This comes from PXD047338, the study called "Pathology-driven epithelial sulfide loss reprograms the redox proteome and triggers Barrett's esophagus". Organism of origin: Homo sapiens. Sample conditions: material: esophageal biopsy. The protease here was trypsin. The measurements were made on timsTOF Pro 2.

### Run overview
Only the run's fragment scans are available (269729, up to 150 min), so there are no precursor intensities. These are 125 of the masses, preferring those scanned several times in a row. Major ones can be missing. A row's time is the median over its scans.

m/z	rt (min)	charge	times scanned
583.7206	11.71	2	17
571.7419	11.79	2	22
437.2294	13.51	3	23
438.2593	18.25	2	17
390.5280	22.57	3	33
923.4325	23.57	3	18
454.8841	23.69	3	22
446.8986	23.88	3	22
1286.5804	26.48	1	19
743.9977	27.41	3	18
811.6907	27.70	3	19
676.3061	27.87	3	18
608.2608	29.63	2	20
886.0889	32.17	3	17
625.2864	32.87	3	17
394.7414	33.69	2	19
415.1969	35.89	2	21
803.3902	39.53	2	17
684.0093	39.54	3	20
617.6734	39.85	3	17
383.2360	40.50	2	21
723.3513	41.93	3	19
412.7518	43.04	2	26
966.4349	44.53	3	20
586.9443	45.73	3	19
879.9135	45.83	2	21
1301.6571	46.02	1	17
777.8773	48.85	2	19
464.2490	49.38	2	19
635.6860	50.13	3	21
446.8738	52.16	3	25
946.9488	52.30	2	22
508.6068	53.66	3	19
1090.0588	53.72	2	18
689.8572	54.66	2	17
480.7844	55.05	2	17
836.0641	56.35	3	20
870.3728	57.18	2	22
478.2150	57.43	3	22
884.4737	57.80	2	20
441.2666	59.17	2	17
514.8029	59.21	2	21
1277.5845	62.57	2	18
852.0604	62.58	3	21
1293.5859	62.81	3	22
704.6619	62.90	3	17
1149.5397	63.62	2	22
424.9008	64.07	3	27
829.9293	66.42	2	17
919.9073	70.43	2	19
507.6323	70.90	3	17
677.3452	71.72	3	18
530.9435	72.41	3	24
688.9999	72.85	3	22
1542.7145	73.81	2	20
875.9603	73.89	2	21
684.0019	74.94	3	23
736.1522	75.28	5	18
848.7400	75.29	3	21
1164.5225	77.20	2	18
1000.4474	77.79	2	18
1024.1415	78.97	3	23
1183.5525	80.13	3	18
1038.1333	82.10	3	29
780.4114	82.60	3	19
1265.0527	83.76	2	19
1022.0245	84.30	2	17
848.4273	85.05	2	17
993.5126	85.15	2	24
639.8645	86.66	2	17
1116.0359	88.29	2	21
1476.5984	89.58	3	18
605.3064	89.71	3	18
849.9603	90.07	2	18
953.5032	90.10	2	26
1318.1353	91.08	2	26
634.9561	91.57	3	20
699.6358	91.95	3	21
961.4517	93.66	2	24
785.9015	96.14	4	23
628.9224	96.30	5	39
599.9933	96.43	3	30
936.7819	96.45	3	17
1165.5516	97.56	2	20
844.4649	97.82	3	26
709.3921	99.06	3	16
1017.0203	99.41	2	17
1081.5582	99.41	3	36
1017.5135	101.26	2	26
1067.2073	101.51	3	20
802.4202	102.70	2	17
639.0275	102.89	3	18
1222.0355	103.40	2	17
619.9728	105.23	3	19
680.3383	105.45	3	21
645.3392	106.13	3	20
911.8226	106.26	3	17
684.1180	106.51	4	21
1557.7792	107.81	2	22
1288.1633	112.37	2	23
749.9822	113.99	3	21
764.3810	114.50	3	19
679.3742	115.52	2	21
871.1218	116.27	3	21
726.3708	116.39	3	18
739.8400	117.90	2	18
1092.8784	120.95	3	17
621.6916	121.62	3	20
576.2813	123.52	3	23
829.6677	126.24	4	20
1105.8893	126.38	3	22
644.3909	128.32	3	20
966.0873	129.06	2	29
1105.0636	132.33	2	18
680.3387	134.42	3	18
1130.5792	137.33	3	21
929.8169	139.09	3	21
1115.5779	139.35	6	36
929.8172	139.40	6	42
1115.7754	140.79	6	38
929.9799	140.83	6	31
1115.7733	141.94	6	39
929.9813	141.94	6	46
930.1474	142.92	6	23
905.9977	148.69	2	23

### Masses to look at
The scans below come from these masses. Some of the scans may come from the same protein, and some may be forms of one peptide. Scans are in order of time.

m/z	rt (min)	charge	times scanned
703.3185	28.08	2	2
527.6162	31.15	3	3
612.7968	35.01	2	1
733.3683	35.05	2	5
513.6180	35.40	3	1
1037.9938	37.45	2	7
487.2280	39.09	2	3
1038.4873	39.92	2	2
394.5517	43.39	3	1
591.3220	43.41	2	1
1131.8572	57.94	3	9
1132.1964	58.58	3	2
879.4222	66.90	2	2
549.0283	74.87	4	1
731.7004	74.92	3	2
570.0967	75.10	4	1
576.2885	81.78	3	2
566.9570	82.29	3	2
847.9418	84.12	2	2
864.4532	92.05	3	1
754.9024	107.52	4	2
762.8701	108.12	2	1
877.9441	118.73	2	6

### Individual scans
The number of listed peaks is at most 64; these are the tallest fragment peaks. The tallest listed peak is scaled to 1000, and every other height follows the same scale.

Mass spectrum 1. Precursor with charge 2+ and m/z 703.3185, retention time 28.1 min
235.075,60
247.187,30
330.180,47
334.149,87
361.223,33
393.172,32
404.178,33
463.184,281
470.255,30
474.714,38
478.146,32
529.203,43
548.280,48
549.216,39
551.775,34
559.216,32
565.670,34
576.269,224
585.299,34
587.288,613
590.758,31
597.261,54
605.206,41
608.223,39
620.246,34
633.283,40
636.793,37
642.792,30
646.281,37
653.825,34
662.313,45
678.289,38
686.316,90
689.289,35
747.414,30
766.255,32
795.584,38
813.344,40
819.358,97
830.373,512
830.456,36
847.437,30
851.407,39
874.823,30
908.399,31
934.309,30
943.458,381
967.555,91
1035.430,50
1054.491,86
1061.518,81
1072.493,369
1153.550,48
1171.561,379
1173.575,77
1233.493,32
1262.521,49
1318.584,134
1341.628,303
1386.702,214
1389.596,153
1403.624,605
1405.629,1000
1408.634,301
Peak annotations: y5 = 587.288, y7 +QD = 830.373, y8 +L = 943.458, y9 +E = 1072.493, y10 +V = 1171.561, y11 +M[Oxidation] = 1318.584, b2 +SM[Oxidation] = 235.075, b3 +V = 334.149, b4 +E = 463.184, b5 +L = 576.269, b7 +QD = 819.358, y7-17 = 813.344, y9-18 = 1054.491, y10-18 = 1153.550, b6-18 = 686.316, p = 1405.629
Suggested sequence: SM[Oxidation]VELQDPNSNR, secure, 99%

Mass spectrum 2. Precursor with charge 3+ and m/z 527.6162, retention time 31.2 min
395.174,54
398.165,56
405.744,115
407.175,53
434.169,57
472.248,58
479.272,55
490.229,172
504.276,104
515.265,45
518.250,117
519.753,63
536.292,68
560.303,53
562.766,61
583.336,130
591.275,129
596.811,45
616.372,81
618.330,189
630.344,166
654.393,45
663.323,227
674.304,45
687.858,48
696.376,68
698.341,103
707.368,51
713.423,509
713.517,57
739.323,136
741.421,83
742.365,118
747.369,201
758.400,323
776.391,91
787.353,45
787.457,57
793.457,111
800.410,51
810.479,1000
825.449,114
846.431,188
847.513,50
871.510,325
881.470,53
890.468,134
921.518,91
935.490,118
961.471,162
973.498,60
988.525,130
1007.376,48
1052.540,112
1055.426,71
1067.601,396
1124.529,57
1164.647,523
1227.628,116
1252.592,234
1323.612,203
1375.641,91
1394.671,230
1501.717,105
Peak annotations: no ion series assigned
Suggested sequence: unidentified
Part of the spectrum fits: ALAAAGYDVEKNNSR (3+), giving y5 = 618.330, y6 = 747.369, y8 = 961.471, y9 = 1124.529, y11 = 1252.592, y13 = 1394.671

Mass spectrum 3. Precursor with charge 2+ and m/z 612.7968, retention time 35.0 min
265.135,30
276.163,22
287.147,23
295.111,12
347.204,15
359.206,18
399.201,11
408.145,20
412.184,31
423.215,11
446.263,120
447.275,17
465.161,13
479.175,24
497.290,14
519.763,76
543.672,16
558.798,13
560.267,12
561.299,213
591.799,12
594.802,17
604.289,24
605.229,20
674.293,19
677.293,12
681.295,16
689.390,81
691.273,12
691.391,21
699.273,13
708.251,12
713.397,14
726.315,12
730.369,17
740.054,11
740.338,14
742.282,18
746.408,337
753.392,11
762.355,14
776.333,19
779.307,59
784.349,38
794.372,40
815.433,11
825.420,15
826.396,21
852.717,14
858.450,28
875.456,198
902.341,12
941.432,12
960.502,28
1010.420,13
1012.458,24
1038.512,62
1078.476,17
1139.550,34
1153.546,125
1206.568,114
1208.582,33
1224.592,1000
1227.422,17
Peak annotations: y2 +TR = 276.163, y3 +A = 347.204, y5 +DV = 561.299, y6 +K = 689.390, y7 +G = 746.408, y8 +E = 875.456, y9 +Y = 1038.512, y9(2+) = 519.763, y10 +D = 1153.546, b4 = 479.175, b7 +GKD = 779.307, p-17(2+) = 604.289, internal DYEG = 465.161
Suggested sequence: ADYEGKDVATR, secure, 99%

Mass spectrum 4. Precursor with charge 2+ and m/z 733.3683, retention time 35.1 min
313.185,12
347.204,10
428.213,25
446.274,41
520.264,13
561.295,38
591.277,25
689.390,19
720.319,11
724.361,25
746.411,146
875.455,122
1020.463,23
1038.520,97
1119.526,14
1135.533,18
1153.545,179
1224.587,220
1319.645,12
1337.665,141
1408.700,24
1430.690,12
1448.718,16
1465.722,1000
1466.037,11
Compared with scan 3, this peptide measures about 241.14 Da heavier. The peaks in common include scan 3's y3, y5, y6, y7, y8, y9 and y10. Shifted by that mass: that scan's b4 to 720.319 (b7 here), b7 to 1020.463 (b10 here).
Peak annotations: y3 +ATR = 347.204, y4 +V = 446.274, y5 +D = 561.295, y6 +K = 689.390, y7 +G = 746.411, y8 +E = 875.455, y9 +Y = 1038.520, y10 +D = 1153.545, y11 +A = 1224.587, y12 +L = 1337.665, y13 +A = 1408.700, b4 = 313.185, b5 +D = 428.213, b6 +Y = 591.277, b7 +E = 720.319, b10 +GKD = 1020.463, b11 +V = 1119.526, y10-18 = 1135.533, y12-18 = 1319.645, p-18(2+) = 724.361, p = 1465.722
Suggested sequence: GALADYEGKDVATR, secure, 99%

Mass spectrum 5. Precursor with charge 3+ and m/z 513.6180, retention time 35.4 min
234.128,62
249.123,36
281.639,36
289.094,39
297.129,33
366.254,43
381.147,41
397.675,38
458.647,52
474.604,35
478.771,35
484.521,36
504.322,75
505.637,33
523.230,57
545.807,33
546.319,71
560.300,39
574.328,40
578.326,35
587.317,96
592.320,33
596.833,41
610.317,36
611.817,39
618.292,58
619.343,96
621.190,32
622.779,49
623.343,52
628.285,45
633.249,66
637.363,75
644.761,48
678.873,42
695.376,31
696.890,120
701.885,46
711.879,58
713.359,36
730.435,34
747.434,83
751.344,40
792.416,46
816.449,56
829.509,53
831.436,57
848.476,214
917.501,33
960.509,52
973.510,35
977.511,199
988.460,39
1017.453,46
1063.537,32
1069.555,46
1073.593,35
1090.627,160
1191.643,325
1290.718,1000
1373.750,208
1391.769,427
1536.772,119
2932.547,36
Peak annotations: y4 = 504.322, y5 +D = 619.343, y6 +K = 747.434, y7 +T = 848.476, y8 +E = 977.511, y9 +L = 1090.627, y9(2+) = 545.807, y10 +T = 1191.643, y11 +V = 1290.718, y12 +T = 1391.769, b2 +FT = 249.123, b7 = 792.416, y8-17 = 960.509, y9-17 = 1073.593, y10-18(2+) = 587.317, y11-17(2+) = 637.363, y12-18 = 1373.750
Suggested sequence: FTVTLETKDKTQK, secure, 99%

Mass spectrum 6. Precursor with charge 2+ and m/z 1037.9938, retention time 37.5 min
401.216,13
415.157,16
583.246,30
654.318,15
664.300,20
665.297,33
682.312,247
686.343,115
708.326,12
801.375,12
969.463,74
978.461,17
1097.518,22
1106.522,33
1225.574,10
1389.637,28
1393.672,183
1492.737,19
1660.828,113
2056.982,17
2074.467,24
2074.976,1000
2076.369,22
Peak annotations: y3 +PER = 401.216, y6 +PST = 686.343, y7 +D = 801.375, y9 +PA = 969.463, y10 +Q = 1097.518, y11 +Q = 1225.574, y13 +PA = 1393.672, y14 +V = 1492.737, y16 +PA = 1660.828, b5 = 415.157, b7 +PA = 583.246, b8 +V = 682.312, b11 +PAQ = 978.461, b12 +Q = 1106.522, b15 +PAD = 1389.637, b8-18 = 664.300, a8 = 654.318, p = 2074.976
Suggested sequence: GGQGDPAVPAQQPADPSTPER, probable, 90%

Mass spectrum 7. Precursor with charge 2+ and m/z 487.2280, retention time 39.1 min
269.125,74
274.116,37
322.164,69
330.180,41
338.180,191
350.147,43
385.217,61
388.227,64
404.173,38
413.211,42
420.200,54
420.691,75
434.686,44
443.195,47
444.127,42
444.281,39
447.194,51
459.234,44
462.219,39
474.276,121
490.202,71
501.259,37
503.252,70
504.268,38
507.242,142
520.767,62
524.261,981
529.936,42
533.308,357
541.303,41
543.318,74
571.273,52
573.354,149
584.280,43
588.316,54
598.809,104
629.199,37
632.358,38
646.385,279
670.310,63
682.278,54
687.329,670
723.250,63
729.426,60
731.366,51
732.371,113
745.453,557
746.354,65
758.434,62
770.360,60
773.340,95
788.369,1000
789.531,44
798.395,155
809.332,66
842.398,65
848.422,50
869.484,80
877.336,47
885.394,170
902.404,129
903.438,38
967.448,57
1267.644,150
Peak annotations: y2 +YR = 338.180, y3 +W = 524.261, y4 +Y = 687.329, y5 +T = 788.369, y6 +N = 902.404, y3-17 = 507.242, y4-17 = 670.310, y5-18 = 770.360, y6-17 = 885.394, y6-17(2+) = 443.195, b3-18 = 269.125, internal YW = 350.147
Suggested sequence: ANTYWYR, secure, 99%

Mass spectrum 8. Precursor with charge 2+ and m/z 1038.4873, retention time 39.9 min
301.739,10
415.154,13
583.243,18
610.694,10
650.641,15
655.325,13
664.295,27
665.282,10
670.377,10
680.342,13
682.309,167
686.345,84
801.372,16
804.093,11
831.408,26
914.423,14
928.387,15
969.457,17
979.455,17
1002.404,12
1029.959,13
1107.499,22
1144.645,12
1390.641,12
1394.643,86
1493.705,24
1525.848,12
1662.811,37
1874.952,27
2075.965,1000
Relative to scan 6, the neutral mass is about 0.99 Da heavier. The peaks in common include that scan's b5, b7, b8, y6, y7 and y9. Shifted by that mass: that scan's b11 to 979.455, b12 to 1107.499, b15 to 1390.641, y13 to 1394.643, y14 to 1493.705.
Peak annotations: y6 = 686.345, y7 +D = 801.372, y9 +PA = 969.457, y13 = 1394.643, y14 +V = 1493.705, y16(2+) +PA = 831.408, b5 = 415.154, b7 +PA = 583.243, b8 +V = 682.309, b11 +PAQ[Deamidated] = 979.455, b12 +Q = 1107.499, b15 +PAD = 1390.641, b8-18 = 664.295, b8-17 = 665.282, p-17(2+) = 1029.959
Suggested sequence: GGQGDPAVPAQ[Deamidated]QPADPSTPER, favoured, 75%; else GGQGDPAVPAQQ[Deamidated]PADPSTPER, outside chance, 10%
The doubt is over which residue is modified.

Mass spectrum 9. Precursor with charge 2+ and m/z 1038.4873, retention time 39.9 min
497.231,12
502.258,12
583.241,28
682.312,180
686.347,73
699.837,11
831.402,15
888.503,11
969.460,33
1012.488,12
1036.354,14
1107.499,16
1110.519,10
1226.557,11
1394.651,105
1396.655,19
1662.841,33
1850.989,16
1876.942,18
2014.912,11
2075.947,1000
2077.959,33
Against scan 6, the neutral mass is about 0.99 Da heavier. The peaks in common include scan 6's b7, b8, y6 and y9. Shifted by that mass: scan 6's b12 to 1107.499, y11 to 1226.557, y13 to 1394.651.
Peak annotations: y4 = 502.258, y6 +PS = 686.347, y9 +PAD = 969.460, y11 +Q[Deamidated]Q = 1226.557, y13 +PA = 1394.651, y16(2+) +PAV = 831.402, b7 = 583.241, b8 +V = 682.312, b12 = 1107.499, p = 2075.947
Suggested sequence: GGQGDPAVPAQ[Deamidated]QPADPSTPER, uncertain, 50%; else GGQGDPAVPAQQ[Deamidated]PADPSTPER, uncertain, 40%
The doubt is over which residue is modified.

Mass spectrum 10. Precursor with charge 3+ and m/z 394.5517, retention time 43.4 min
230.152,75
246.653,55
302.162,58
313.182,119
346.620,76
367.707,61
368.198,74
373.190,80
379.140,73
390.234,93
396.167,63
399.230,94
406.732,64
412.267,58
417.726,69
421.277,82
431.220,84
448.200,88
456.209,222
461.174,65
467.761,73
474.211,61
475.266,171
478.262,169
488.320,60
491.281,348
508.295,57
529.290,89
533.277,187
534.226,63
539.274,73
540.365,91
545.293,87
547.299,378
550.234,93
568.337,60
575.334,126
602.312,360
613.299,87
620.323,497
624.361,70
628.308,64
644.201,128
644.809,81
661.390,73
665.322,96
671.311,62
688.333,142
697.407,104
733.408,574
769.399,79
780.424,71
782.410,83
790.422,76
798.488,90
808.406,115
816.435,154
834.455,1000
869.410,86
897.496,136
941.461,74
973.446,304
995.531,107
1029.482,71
Against scan 5, this peptide measures about 357.20 Da lighter. Moved by the same mass: scan 5's y6 to 390.234 (y3 here), y7 to 491.281 (y4 here), y8 to 620.323 (y5 here), y10 to 834.455 (y7 here).
Peak annotations: y3 +KDK = 390.234, y4 +T = 491.281, y5 +E = 620.323, y6 +L = 733.408, y7 +T = 834.455, y5-18 = 602.312
Suggested sequence: FTVTLETKDK, secure, 99%

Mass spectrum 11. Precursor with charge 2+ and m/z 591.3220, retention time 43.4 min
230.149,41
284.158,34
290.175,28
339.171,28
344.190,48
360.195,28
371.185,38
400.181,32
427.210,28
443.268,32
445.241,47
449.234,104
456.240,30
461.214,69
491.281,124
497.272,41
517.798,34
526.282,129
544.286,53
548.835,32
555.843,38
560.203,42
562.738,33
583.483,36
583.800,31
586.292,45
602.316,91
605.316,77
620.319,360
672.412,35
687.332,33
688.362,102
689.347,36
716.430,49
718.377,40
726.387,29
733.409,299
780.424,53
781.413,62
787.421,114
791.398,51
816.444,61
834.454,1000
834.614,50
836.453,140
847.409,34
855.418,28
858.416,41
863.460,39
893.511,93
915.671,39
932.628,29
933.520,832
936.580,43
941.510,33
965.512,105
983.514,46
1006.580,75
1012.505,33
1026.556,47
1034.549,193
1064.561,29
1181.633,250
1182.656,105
Same neutral mass as scan 10, in a different charge state and at about the same time. Recurring here: that scan's y4, y5, y6 and y7.
Peak annotations: y4 = 491.281, y5 +E = 620.319, y6 +L = 733.409, y7 +T = 834.454, y8 +V = 933.520, y9(2+) +T = 517.798, b4 = 449.234, y5-18 = 602.316, y7-18 = 816.444, p = 1181.633, internal TK = 230.149
Suggested sequence: FTVTLETKDK, secure, 99%

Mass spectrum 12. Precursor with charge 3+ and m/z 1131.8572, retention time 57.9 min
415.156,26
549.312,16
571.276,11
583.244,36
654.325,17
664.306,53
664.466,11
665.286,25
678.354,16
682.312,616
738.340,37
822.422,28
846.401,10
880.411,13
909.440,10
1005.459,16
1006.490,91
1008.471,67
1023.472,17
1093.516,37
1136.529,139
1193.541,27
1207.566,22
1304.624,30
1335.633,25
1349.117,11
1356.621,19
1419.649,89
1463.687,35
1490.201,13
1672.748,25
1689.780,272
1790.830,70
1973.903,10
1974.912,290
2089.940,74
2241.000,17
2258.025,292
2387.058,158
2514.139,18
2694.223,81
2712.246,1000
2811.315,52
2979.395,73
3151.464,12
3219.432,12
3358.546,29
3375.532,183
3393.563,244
Peak annotations: y4 = 549.312, y5 +E = 678.354, y8 +SGS = 909.440, y9 +P = 1006.490, y10 +S = 1093.516, y11 +N = 1207.566, y12 +Q = 1335.633, y13 +Q = 1463.687, y15 +PE = 1689.780, y16 +T = 1790.830, y18 +PS = 1974.912, y19 +D = 2089.940, y21 +PA = 2258.025, y22(2+) +Q = 1193.541, y23 +Q = 2514.139, y25 +PT = 2712.246, y25(2+) = 1356.621, y26 +V = 2811.315, y28 +PA = 2979.395, y28(2+) = 1490.201, y30 +GD = 3151.464, b5 = 415.156, b7 +PA = 583.244, b8 +V = 682.312, b10 +PT = 880.411, b11 +Q = 1008.471, b12 +Q = 1136.529, b14 +PA = 1304.624, b15 +D = 1419.649, b32 = 3219.432, y15-17 = 1672.748, y21-17 = 2241.000, y25-18 = 2694.223, b8-18 = 664.306, b8-17 = 665.286, p = 3393.563
Suggested sequence: GGQGDPAVPTQQPADPSTPEQQNSPSGSEQFVR, secure, 99%

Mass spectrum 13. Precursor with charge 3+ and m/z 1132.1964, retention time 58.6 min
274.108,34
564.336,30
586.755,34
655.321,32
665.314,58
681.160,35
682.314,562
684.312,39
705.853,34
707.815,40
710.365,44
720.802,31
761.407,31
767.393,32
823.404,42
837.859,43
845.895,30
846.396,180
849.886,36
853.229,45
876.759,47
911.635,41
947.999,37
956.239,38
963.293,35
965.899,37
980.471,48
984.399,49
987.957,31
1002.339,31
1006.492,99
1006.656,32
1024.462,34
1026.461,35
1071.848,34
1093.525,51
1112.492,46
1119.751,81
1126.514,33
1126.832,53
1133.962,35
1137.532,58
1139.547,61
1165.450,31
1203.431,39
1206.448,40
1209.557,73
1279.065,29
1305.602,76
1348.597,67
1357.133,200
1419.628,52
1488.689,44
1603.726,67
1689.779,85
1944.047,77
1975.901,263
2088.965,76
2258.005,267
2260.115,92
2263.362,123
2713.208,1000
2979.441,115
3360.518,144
Peak annotations: y9 = 1006.492, y10 +S = 1093.525, y15 = 1689.779, y18(2+) +PST = 987.957, y25 = 2713.208, b8 = 682.314, b14 = 1305.602, y25-17(2+) = 1348.597, p-17(3+) = 1126.514
Suggested sequence: GGQGDPAVPTQQ[Deamidated]PADPSTPEQQNSPSGSEQFVR, outside chance, 20%; else GGQGDPAVPTQ[Deamidated]QPADPSTPEQQNSPSGSEQFVR, outside chance, 15%
The doubt is over which residue is modified.

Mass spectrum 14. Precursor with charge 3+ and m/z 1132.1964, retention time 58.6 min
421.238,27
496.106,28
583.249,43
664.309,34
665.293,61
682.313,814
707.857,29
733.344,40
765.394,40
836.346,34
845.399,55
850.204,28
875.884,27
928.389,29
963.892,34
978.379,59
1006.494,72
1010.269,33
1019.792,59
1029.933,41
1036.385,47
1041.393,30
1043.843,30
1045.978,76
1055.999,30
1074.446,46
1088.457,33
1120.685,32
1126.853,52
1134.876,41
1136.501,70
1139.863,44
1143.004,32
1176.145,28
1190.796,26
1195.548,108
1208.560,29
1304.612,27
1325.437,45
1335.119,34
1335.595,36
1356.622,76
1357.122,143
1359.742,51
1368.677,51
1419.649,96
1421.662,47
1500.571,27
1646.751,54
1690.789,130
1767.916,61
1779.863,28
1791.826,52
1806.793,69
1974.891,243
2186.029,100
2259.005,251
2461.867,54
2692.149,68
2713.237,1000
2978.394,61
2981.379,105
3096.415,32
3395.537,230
Compared with scan 12, this peptide measures about 1.02 Da heavier. Recurring here: that scan's b7, b8, b14, b15 and y9. Shifted by that mass: that scan's y11 to 1208.560, y15 to 1690.789, y16 to 1791.826, y21 to 2259.005, y25 to 2713.237.
Peak annotations: y6 = 765.394, y9 +PSG = 1006.494, y11 +N[Deamidated]S = 1208.560, y15 = 1690.789, y16 +T = 1791.826, y19(2+) +DPS = 1045.978, y21 +PA = 2259.005, y25 = 2713.237, y25(2+) = 1357.122, b7 = 583.249, b8 +V = 682.313, b14 = 1304.612, b15 +D = 1419.649, b8-18 = 664.309, b8-17 = 665.293
Suggested sequence: GGQGDPAVPTQQPADPSTPEQQN[Deamidated]SPSGSEQFVR, probable, 85%

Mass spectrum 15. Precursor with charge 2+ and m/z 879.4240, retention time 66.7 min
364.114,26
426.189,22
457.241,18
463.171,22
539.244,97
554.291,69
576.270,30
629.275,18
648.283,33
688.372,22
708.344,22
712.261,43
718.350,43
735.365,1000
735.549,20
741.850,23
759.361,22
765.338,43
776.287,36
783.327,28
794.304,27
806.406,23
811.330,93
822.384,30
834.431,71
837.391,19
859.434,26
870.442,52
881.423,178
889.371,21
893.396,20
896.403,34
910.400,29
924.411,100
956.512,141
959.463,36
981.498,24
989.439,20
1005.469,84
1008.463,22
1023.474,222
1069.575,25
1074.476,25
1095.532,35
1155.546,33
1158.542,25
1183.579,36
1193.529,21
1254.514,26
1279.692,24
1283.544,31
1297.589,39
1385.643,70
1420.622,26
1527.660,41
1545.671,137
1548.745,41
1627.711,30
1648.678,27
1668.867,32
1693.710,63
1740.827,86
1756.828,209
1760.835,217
Peak annotations: y4 = 539.244, y6 +PV = 735.365, y7 +V = 834.431, y8 +F = 981.498, y9 +N = 1095.532, y11 +DS = 1297.589, y13 +TM[Oxidation] = 1545.671, b5 = 576.270, b8 +SNF = 924.411, b9 +V = 1023.474, y6-17 = 718.350, y13-18 = 1527.660, y14-17 = 1627.711, b9-18 = 1005.469, internal TM[Oxidation]D = 364.114, internal VNDK = 457.241, internal PVNDK = 554.291
Suggested sequence: IVTM[Oxidation]DSNFVPVNDKY, secure, 99%

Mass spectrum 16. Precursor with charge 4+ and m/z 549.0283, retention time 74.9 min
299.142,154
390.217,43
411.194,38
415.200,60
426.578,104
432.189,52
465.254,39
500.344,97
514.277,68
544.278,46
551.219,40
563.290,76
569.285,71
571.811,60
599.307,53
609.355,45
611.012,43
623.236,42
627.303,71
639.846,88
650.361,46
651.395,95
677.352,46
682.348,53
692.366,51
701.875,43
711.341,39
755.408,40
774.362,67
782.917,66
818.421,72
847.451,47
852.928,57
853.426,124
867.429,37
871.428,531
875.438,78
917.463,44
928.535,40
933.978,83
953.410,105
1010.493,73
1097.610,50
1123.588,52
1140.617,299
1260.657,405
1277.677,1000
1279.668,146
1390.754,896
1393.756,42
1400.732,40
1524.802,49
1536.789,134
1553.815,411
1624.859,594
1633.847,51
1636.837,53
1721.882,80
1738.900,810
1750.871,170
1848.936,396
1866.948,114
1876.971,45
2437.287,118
Peak annotations: y5 = 627.303, y7 +PF = 871.428, y8(2+) +R = 514.277, y9 +L = 1140.617, y10 +H = 1277.677, y11 +L = 1390.754, y12 +Y = 1553.815, y13 +A = 1624.859, y14 +N = 1738.900, y15 +Q = 1866.948, y15(2+) = 933.978, y16(3+) +Y = 677.352, y7-18 = 853.426, y8-17 = 1010.493, y9-17 = 1123.588, y10-17 = 1260.657, y12-17 = 1536.789, y14-17 = 1721.882, y15-18 = 1848.936, b4-18 = 551.219, b5-17 = 623.236, a2 = 299.142
Suggested sequence: YYQNAYLHLRPFYSTTR, secure, 99%

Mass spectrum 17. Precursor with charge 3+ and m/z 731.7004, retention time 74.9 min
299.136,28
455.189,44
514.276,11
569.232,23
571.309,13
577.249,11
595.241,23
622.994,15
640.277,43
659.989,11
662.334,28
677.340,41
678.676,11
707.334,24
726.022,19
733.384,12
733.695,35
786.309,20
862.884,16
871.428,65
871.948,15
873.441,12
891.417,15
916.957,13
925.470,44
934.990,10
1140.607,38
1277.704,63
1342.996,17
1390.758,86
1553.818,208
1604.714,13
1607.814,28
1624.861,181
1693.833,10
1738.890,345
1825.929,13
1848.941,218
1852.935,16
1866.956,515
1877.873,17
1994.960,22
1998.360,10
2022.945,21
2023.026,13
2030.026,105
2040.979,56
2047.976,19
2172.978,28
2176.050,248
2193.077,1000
Same neutral mass as scan 16, in a different charge state and at about the same time. Shared peaks include scan 16's y8(2+), y9, y11, y12, y13, y14, y15 and y16(3+).
Peak annotations: y7 = 871.428, y8(2+) +R = 514.276, y9 +L = 1140.607, y11 +LH = 1390.758, y12 +Y = 1553.818, y13 +A = 1624.861, y14 +N = 1738.890, y15 +Q = 1866.956, y15(3+) = 622.994, y16 +Y = 2030.026, y16(3+) = 677.340, b3 +YYQ = 455.189, b4 +N = 569.232, b5 +A = 640.277, y13-17 = 1607.814, y15-18 = 1848.941, y15-17(2+) = 925.470, b6-17 = 786.309, a2 = 299.136, p-17(3+) = 726.022, p = 2193.077
Suggested sequence: YYQNAYLHLRPFYSTTR, secure, 99%

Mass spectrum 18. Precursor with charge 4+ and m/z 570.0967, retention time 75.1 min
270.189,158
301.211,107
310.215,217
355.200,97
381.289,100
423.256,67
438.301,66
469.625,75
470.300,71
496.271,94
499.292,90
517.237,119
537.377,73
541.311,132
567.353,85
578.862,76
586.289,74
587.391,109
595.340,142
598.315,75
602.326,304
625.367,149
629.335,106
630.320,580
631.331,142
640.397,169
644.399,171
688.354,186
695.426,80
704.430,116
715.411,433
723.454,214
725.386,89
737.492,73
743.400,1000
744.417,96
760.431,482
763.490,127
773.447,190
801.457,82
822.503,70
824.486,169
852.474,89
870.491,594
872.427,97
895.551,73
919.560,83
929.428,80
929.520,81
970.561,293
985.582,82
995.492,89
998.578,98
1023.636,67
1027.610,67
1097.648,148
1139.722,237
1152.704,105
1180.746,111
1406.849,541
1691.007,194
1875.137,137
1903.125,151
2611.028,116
Peak annotations: y6 = 644.399, y7 +E = 773.447, y8 +P = 870.491, y9 +K = 998.578, y10 +V = 1097.648, y13 +PVL = 1406.849, y13(3+) = 469.625, b5 = 517.237, b6 +L = 630.320, b7 +I = 743.400, b12(2+) = 640.397, b13(2+) +K = 704.430, b16 +PEG = 1691.007, b18 +VL = 1903.125, y4-18 = 470.300, y8-18 = 852.474, b7-18 = 725.386, b13-18(2+) = 695.426, a6 = 602.326, a7 = 715.411, a18 = 1875.137, internal KPE = 355.200, internal PVLVK = 537.377, internal PEGVLV = 595.340
Suggested sequence: GRSDTLIKPVLVKPEGVLVEK, secure, 99%

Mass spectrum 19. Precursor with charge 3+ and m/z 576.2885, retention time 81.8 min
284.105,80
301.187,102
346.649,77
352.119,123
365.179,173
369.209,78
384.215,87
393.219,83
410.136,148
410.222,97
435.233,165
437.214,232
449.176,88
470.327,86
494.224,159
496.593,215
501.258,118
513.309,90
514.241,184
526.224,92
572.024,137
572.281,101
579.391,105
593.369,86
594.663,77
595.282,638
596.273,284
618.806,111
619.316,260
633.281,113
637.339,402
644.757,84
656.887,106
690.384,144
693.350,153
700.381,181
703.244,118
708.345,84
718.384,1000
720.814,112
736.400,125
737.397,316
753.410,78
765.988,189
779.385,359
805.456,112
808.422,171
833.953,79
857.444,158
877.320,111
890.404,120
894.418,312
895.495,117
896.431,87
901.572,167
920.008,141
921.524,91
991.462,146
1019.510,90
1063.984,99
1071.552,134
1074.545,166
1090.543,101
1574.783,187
Peak annotations: y2 +W[Dioxidation]K = 365.179, y3 +E = 494.224, y4 +T = 595.282, y5 +I = 708.345, y6 +A = 779.385, y7 +D = 894.418, y8 +P = 991.462, y9 +V = 1090.543, b4 = 437.214, b6 +VT = 637.339, b7 +V = 736.400, b10 +PDA = 1019.510, b6-18 = 619.316, b7-18 = 718.384, b10-18(2+) = 501.258
Suggested sequence: EAVHVTVPDAITEW[Dioxidation]K, probable, 90%

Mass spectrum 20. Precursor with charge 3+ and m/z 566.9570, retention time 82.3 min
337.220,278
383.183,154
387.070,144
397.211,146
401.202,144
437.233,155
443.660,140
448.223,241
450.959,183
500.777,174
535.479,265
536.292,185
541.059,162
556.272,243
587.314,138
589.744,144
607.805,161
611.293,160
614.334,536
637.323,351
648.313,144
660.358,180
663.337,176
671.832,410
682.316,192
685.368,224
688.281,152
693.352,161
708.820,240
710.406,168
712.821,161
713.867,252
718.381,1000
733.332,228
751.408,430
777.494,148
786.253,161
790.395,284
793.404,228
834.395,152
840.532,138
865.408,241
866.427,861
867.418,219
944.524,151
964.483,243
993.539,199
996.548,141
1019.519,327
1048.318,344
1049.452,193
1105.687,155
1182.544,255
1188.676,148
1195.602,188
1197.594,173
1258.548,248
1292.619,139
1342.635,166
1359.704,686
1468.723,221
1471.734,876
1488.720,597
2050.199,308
Peak annotations: y6 = 751.408, y7 +D = 866.427, b5 = 536.292, b6 +T = 637.323, b10 = 1019.519, y3-18 = 448.223, y5-17 = 663.337, b7-18 = 718.381, internal PDAI = 397.211, internal DAIT = 401.202
Suggested sequence: EAVHVTVPDAITEW[Trp->Kynurenin]K, outside chance, 30%

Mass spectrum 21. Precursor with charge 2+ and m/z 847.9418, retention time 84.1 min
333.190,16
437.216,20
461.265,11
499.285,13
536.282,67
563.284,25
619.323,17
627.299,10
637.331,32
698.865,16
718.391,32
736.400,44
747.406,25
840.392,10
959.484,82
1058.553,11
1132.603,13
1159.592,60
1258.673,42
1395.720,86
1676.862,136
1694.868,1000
Compared with scan 19, this peptide measures about 31.97 Da lighter. Shared peaks include scan 19's b4, b6 and b7. Moved by the same mass: scan 19's y6 to 747.406, y8 to 959.484, y9 to 1058.553.
Peak annotations: y2 +WK = 333.190, y4 +TE = 563.284, y6 +AI = 747.406, y8 +PD = 959.484, y9 +V = 1058.553, y10 +T = 1159.592, y11 +V = 1258.673, y12 +H = 1395.720, b4 = 437.216, b5 +V = 536.282, b6 +T = 637.331, b7 +V = 736.400, b11 = 1132.603, b6-18 = 619.323, b7-18 = 718.391, p = 1694.868, internal PDAITE = 627.299
Suggested sequence: EAVHVTVPDAITEWK, secure, 99%

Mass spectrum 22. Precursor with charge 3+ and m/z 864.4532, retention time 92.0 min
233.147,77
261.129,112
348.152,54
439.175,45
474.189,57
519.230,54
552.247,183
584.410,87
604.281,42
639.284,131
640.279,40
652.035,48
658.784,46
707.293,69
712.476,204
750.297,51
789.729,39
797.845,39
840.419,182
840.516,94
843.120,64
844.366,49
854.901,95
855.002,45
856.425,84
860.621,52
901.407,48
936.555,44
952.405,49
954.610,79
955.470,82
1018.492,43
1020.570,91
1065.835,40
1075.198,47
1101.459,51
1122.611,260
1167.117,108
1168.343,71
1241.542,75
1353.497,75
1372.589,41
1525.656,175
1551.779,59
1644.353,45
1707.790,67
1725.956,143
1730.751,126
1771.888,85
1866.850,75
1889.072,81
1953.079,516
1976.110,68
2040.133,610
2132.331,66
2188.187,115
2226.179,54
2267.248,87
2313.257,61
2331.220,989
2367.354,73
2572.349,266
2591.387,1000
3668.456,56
Peak annotations: y5 = 584.410, y6 +Q = 712.476, y7 +Q = 840.516, y15(2+) = 855.002, y17 +PM[Oxidation] = 1953.079, y18 +S = 2040.133, y18(2+) = 1020.570, y20(2+) +GF = 1122.611, y21 +S = 2331.220, b2 +M[Oxidation]L = 261.129, b3 +S = 348.152, b5 +GF = 552.247, b6 +S = 639.284, b14 = 1525.656, y17-64 = 1889.072, y18-64 = 1976.110, y20-18 = 2226.179, y21-64 = 2267.248, y21-18 = 2313.257, p-64(3+) = 843.120
Suggested sequence: M[Oxidation]LSGFSPM[Oxidation]EGTNQLLLQQPLVKK, probable, 90%

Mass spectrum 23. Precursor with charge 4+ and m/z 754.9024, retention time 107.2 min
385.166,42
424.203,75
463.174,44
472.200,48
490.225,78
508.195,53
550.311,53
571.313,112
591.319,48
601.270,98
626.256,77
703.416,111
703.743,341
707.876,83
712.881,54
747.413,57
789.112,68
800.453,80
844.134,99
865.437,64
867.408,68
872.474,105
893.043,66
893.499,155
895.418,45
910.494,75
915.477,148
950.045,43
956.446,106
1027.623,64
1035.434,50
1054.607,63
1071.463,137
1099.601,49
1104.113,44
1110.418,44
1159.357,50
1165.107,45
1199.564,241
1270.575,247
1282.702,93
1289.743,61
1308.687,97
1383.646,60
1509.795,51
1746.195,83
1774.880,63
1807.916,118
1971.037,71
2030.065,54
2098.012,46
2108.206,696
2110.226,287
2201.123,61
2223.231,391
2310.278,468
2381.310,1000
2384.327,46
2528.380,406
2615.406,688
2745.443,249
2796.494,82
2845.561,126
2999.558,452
Peak annotations: no ion series assigned
Suggested sequence: unknown

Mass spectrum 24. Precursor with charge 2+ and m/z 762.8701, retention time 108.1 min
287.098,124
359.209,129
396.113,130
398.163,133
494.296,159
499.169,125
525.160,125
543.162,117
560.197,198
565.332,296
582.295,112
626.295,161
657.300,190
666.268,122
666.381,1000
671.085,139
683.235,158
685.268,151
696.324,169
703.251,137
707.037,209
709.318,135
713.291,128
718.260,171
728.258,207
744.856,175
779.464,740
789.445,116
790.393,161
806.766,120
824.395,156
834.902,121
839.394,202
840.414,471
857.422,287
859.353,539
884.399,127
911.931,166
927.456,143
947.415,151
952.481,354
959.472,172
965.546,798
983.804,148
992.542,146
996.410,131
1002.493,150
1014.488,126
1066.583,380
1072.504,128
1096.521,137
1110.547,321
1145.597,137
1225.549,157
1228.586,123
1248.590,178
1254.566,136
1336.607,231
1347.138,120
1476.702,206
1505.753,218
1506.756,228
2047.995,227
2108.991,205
Peak annotations: y4 = 494.296, y5 +A = 565.332, y6 +T = 666.381, y7 +L = 779.464, y8 +W = 965.546, y9 +T = 1066.583, b6 = 560.197, b8 +WL = 859.353, b6-17 = 543.162, b7-18 = 728.258, internal N[Deamidated]GN = 287.098
Suggested sequence: DGN[Deamidated]GNTWLTAFVTK, favoured, 65%; else DGNGN[Deamidated]TWLTAFVTK, outside chance, 20%
The doubt is over which residue is modified.

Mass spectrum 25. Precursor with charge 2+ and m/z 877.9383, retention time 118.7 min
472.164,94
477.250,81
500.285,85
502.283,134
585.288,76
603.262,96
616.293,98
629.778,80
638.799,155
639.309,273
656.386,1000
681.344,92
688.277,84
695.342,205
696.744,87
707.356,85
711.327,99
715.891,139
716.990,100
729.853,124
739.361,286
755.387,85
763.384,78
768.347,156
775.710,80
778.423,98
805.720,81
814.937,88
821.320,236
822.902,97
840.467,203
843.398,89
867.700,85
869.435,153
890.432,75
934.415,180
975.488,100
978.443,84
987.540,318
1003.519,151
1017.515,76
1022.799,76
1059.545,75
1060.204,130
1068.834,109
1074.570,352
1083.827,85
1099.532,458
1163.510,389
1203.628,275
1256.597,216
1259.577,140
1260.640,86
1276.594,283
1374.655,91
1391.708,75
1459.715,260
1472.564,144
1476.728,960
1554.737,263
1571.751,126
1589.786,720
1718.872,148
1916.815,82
Peak annotations: y7 = 768.347, y13 = 1554.737, b4 = 500.285, b5 +R = 656.386, b7 +PS = 840.467, b8 +F = 987.540, b9 +S = 1074.570, b10 +E = 1203.628, b11 +G = 1260.640, b12(2+) +T = 681.344, b13 +D = 1476.728, b14 +L = 1589.786, b13-18(2+) = 729.853, p-17(2+) = 869.435
Suggested sequence: SIIWRPSFSEGTDLF, secure, 99%

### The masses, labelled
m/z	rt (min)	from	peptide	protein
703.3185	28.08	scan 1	SM[Oxidation]VELQDPNSNR	A2ML1
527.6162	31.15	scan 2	unassigned	-
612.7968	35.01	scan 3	ADYEGKDVATR	ZNF185
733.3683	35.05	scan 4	GALADYEGKDVATR	ZNF185
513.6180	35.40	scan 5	FTVTLETKDKTQK	A2ML1
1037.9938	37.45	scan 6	GGQGDPAVPAQQPADPSTPER	ZNF185
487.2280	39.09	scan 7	ANTYWYR	A2ML1
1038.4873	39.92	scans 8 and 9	GGQGDPAVPAQ[Deamidated]QPADPSTPER (site uncertain)	ZNF185
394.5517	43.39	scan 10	FTVTLETKDK	A2ML1
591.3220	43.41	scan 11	FTVTLETKDK	A2ML1
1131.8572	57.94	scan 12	GGQGDPAVPTQQPADPSTPEQQNSPSGSEQFVR	ZNF185
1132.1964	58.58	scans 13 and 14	GGQGDPAVPTQQPADPSTPEQQN[Deamidated]SPSGSEQFVR	ZNF185
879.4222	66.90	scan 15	IVTM[Oxidation]DSNFVPVNDKY	A2ML1
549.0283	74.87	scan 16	YYQNAYLHLRPFYSTTR	A2ML1
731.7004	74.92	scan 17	YYQNAYLHLRPFYSTTR	A2ML1
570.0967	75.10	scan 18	GRSDTLIKPVLVKPEGVLVEK	A2ML1
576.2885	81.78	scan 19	EAVHVTVPDAITEW[Dioxidation]K	A2ML1
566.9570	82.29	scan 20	EAVHVTVPDAITEW[Trp->Kynurenin]K (only a guess)	A2ML1, if the peptide is right
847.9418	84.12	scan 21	EAVHVTVPDAITEWK	A2ML1
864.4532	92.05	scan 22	M[Oxidation]LSGFSPM[Oxidation]EGTNQLLLQQPLVKK	A2ML1
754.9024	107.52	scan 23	unassigned	-
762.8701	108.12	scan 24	DGN[Deamidated]GNTWLTAFVTK (site uncertain)	A2ML1
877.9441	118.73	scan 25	SIIWRPSFSEGTDLF	A2ML1

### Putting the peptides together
- Scans 1, 5, 7, 10, 11, 15, 16, 17, 18, 19, 21, 22, 24 and 25: 11 peptides of Alpha-2-macroglobulin-like protein 1 (A2ML1, A8K2U0). These scans cover residues 52-64, 141-167, 262-268, 434-450, 658-672, 750-764, 892-912, 1030-1043 and 1371-1393 of its 1454 residues. Scan 20 may belong here too.
- Scans 3, 4, 6, 8, 9, 12 and 14: 4 peptides of Zinc finger protein 185 (ZNF185, O15231). These scans cover residues 403-416, 430-450 and 496-528 of its 689 residues. Scan 13 may belong here too.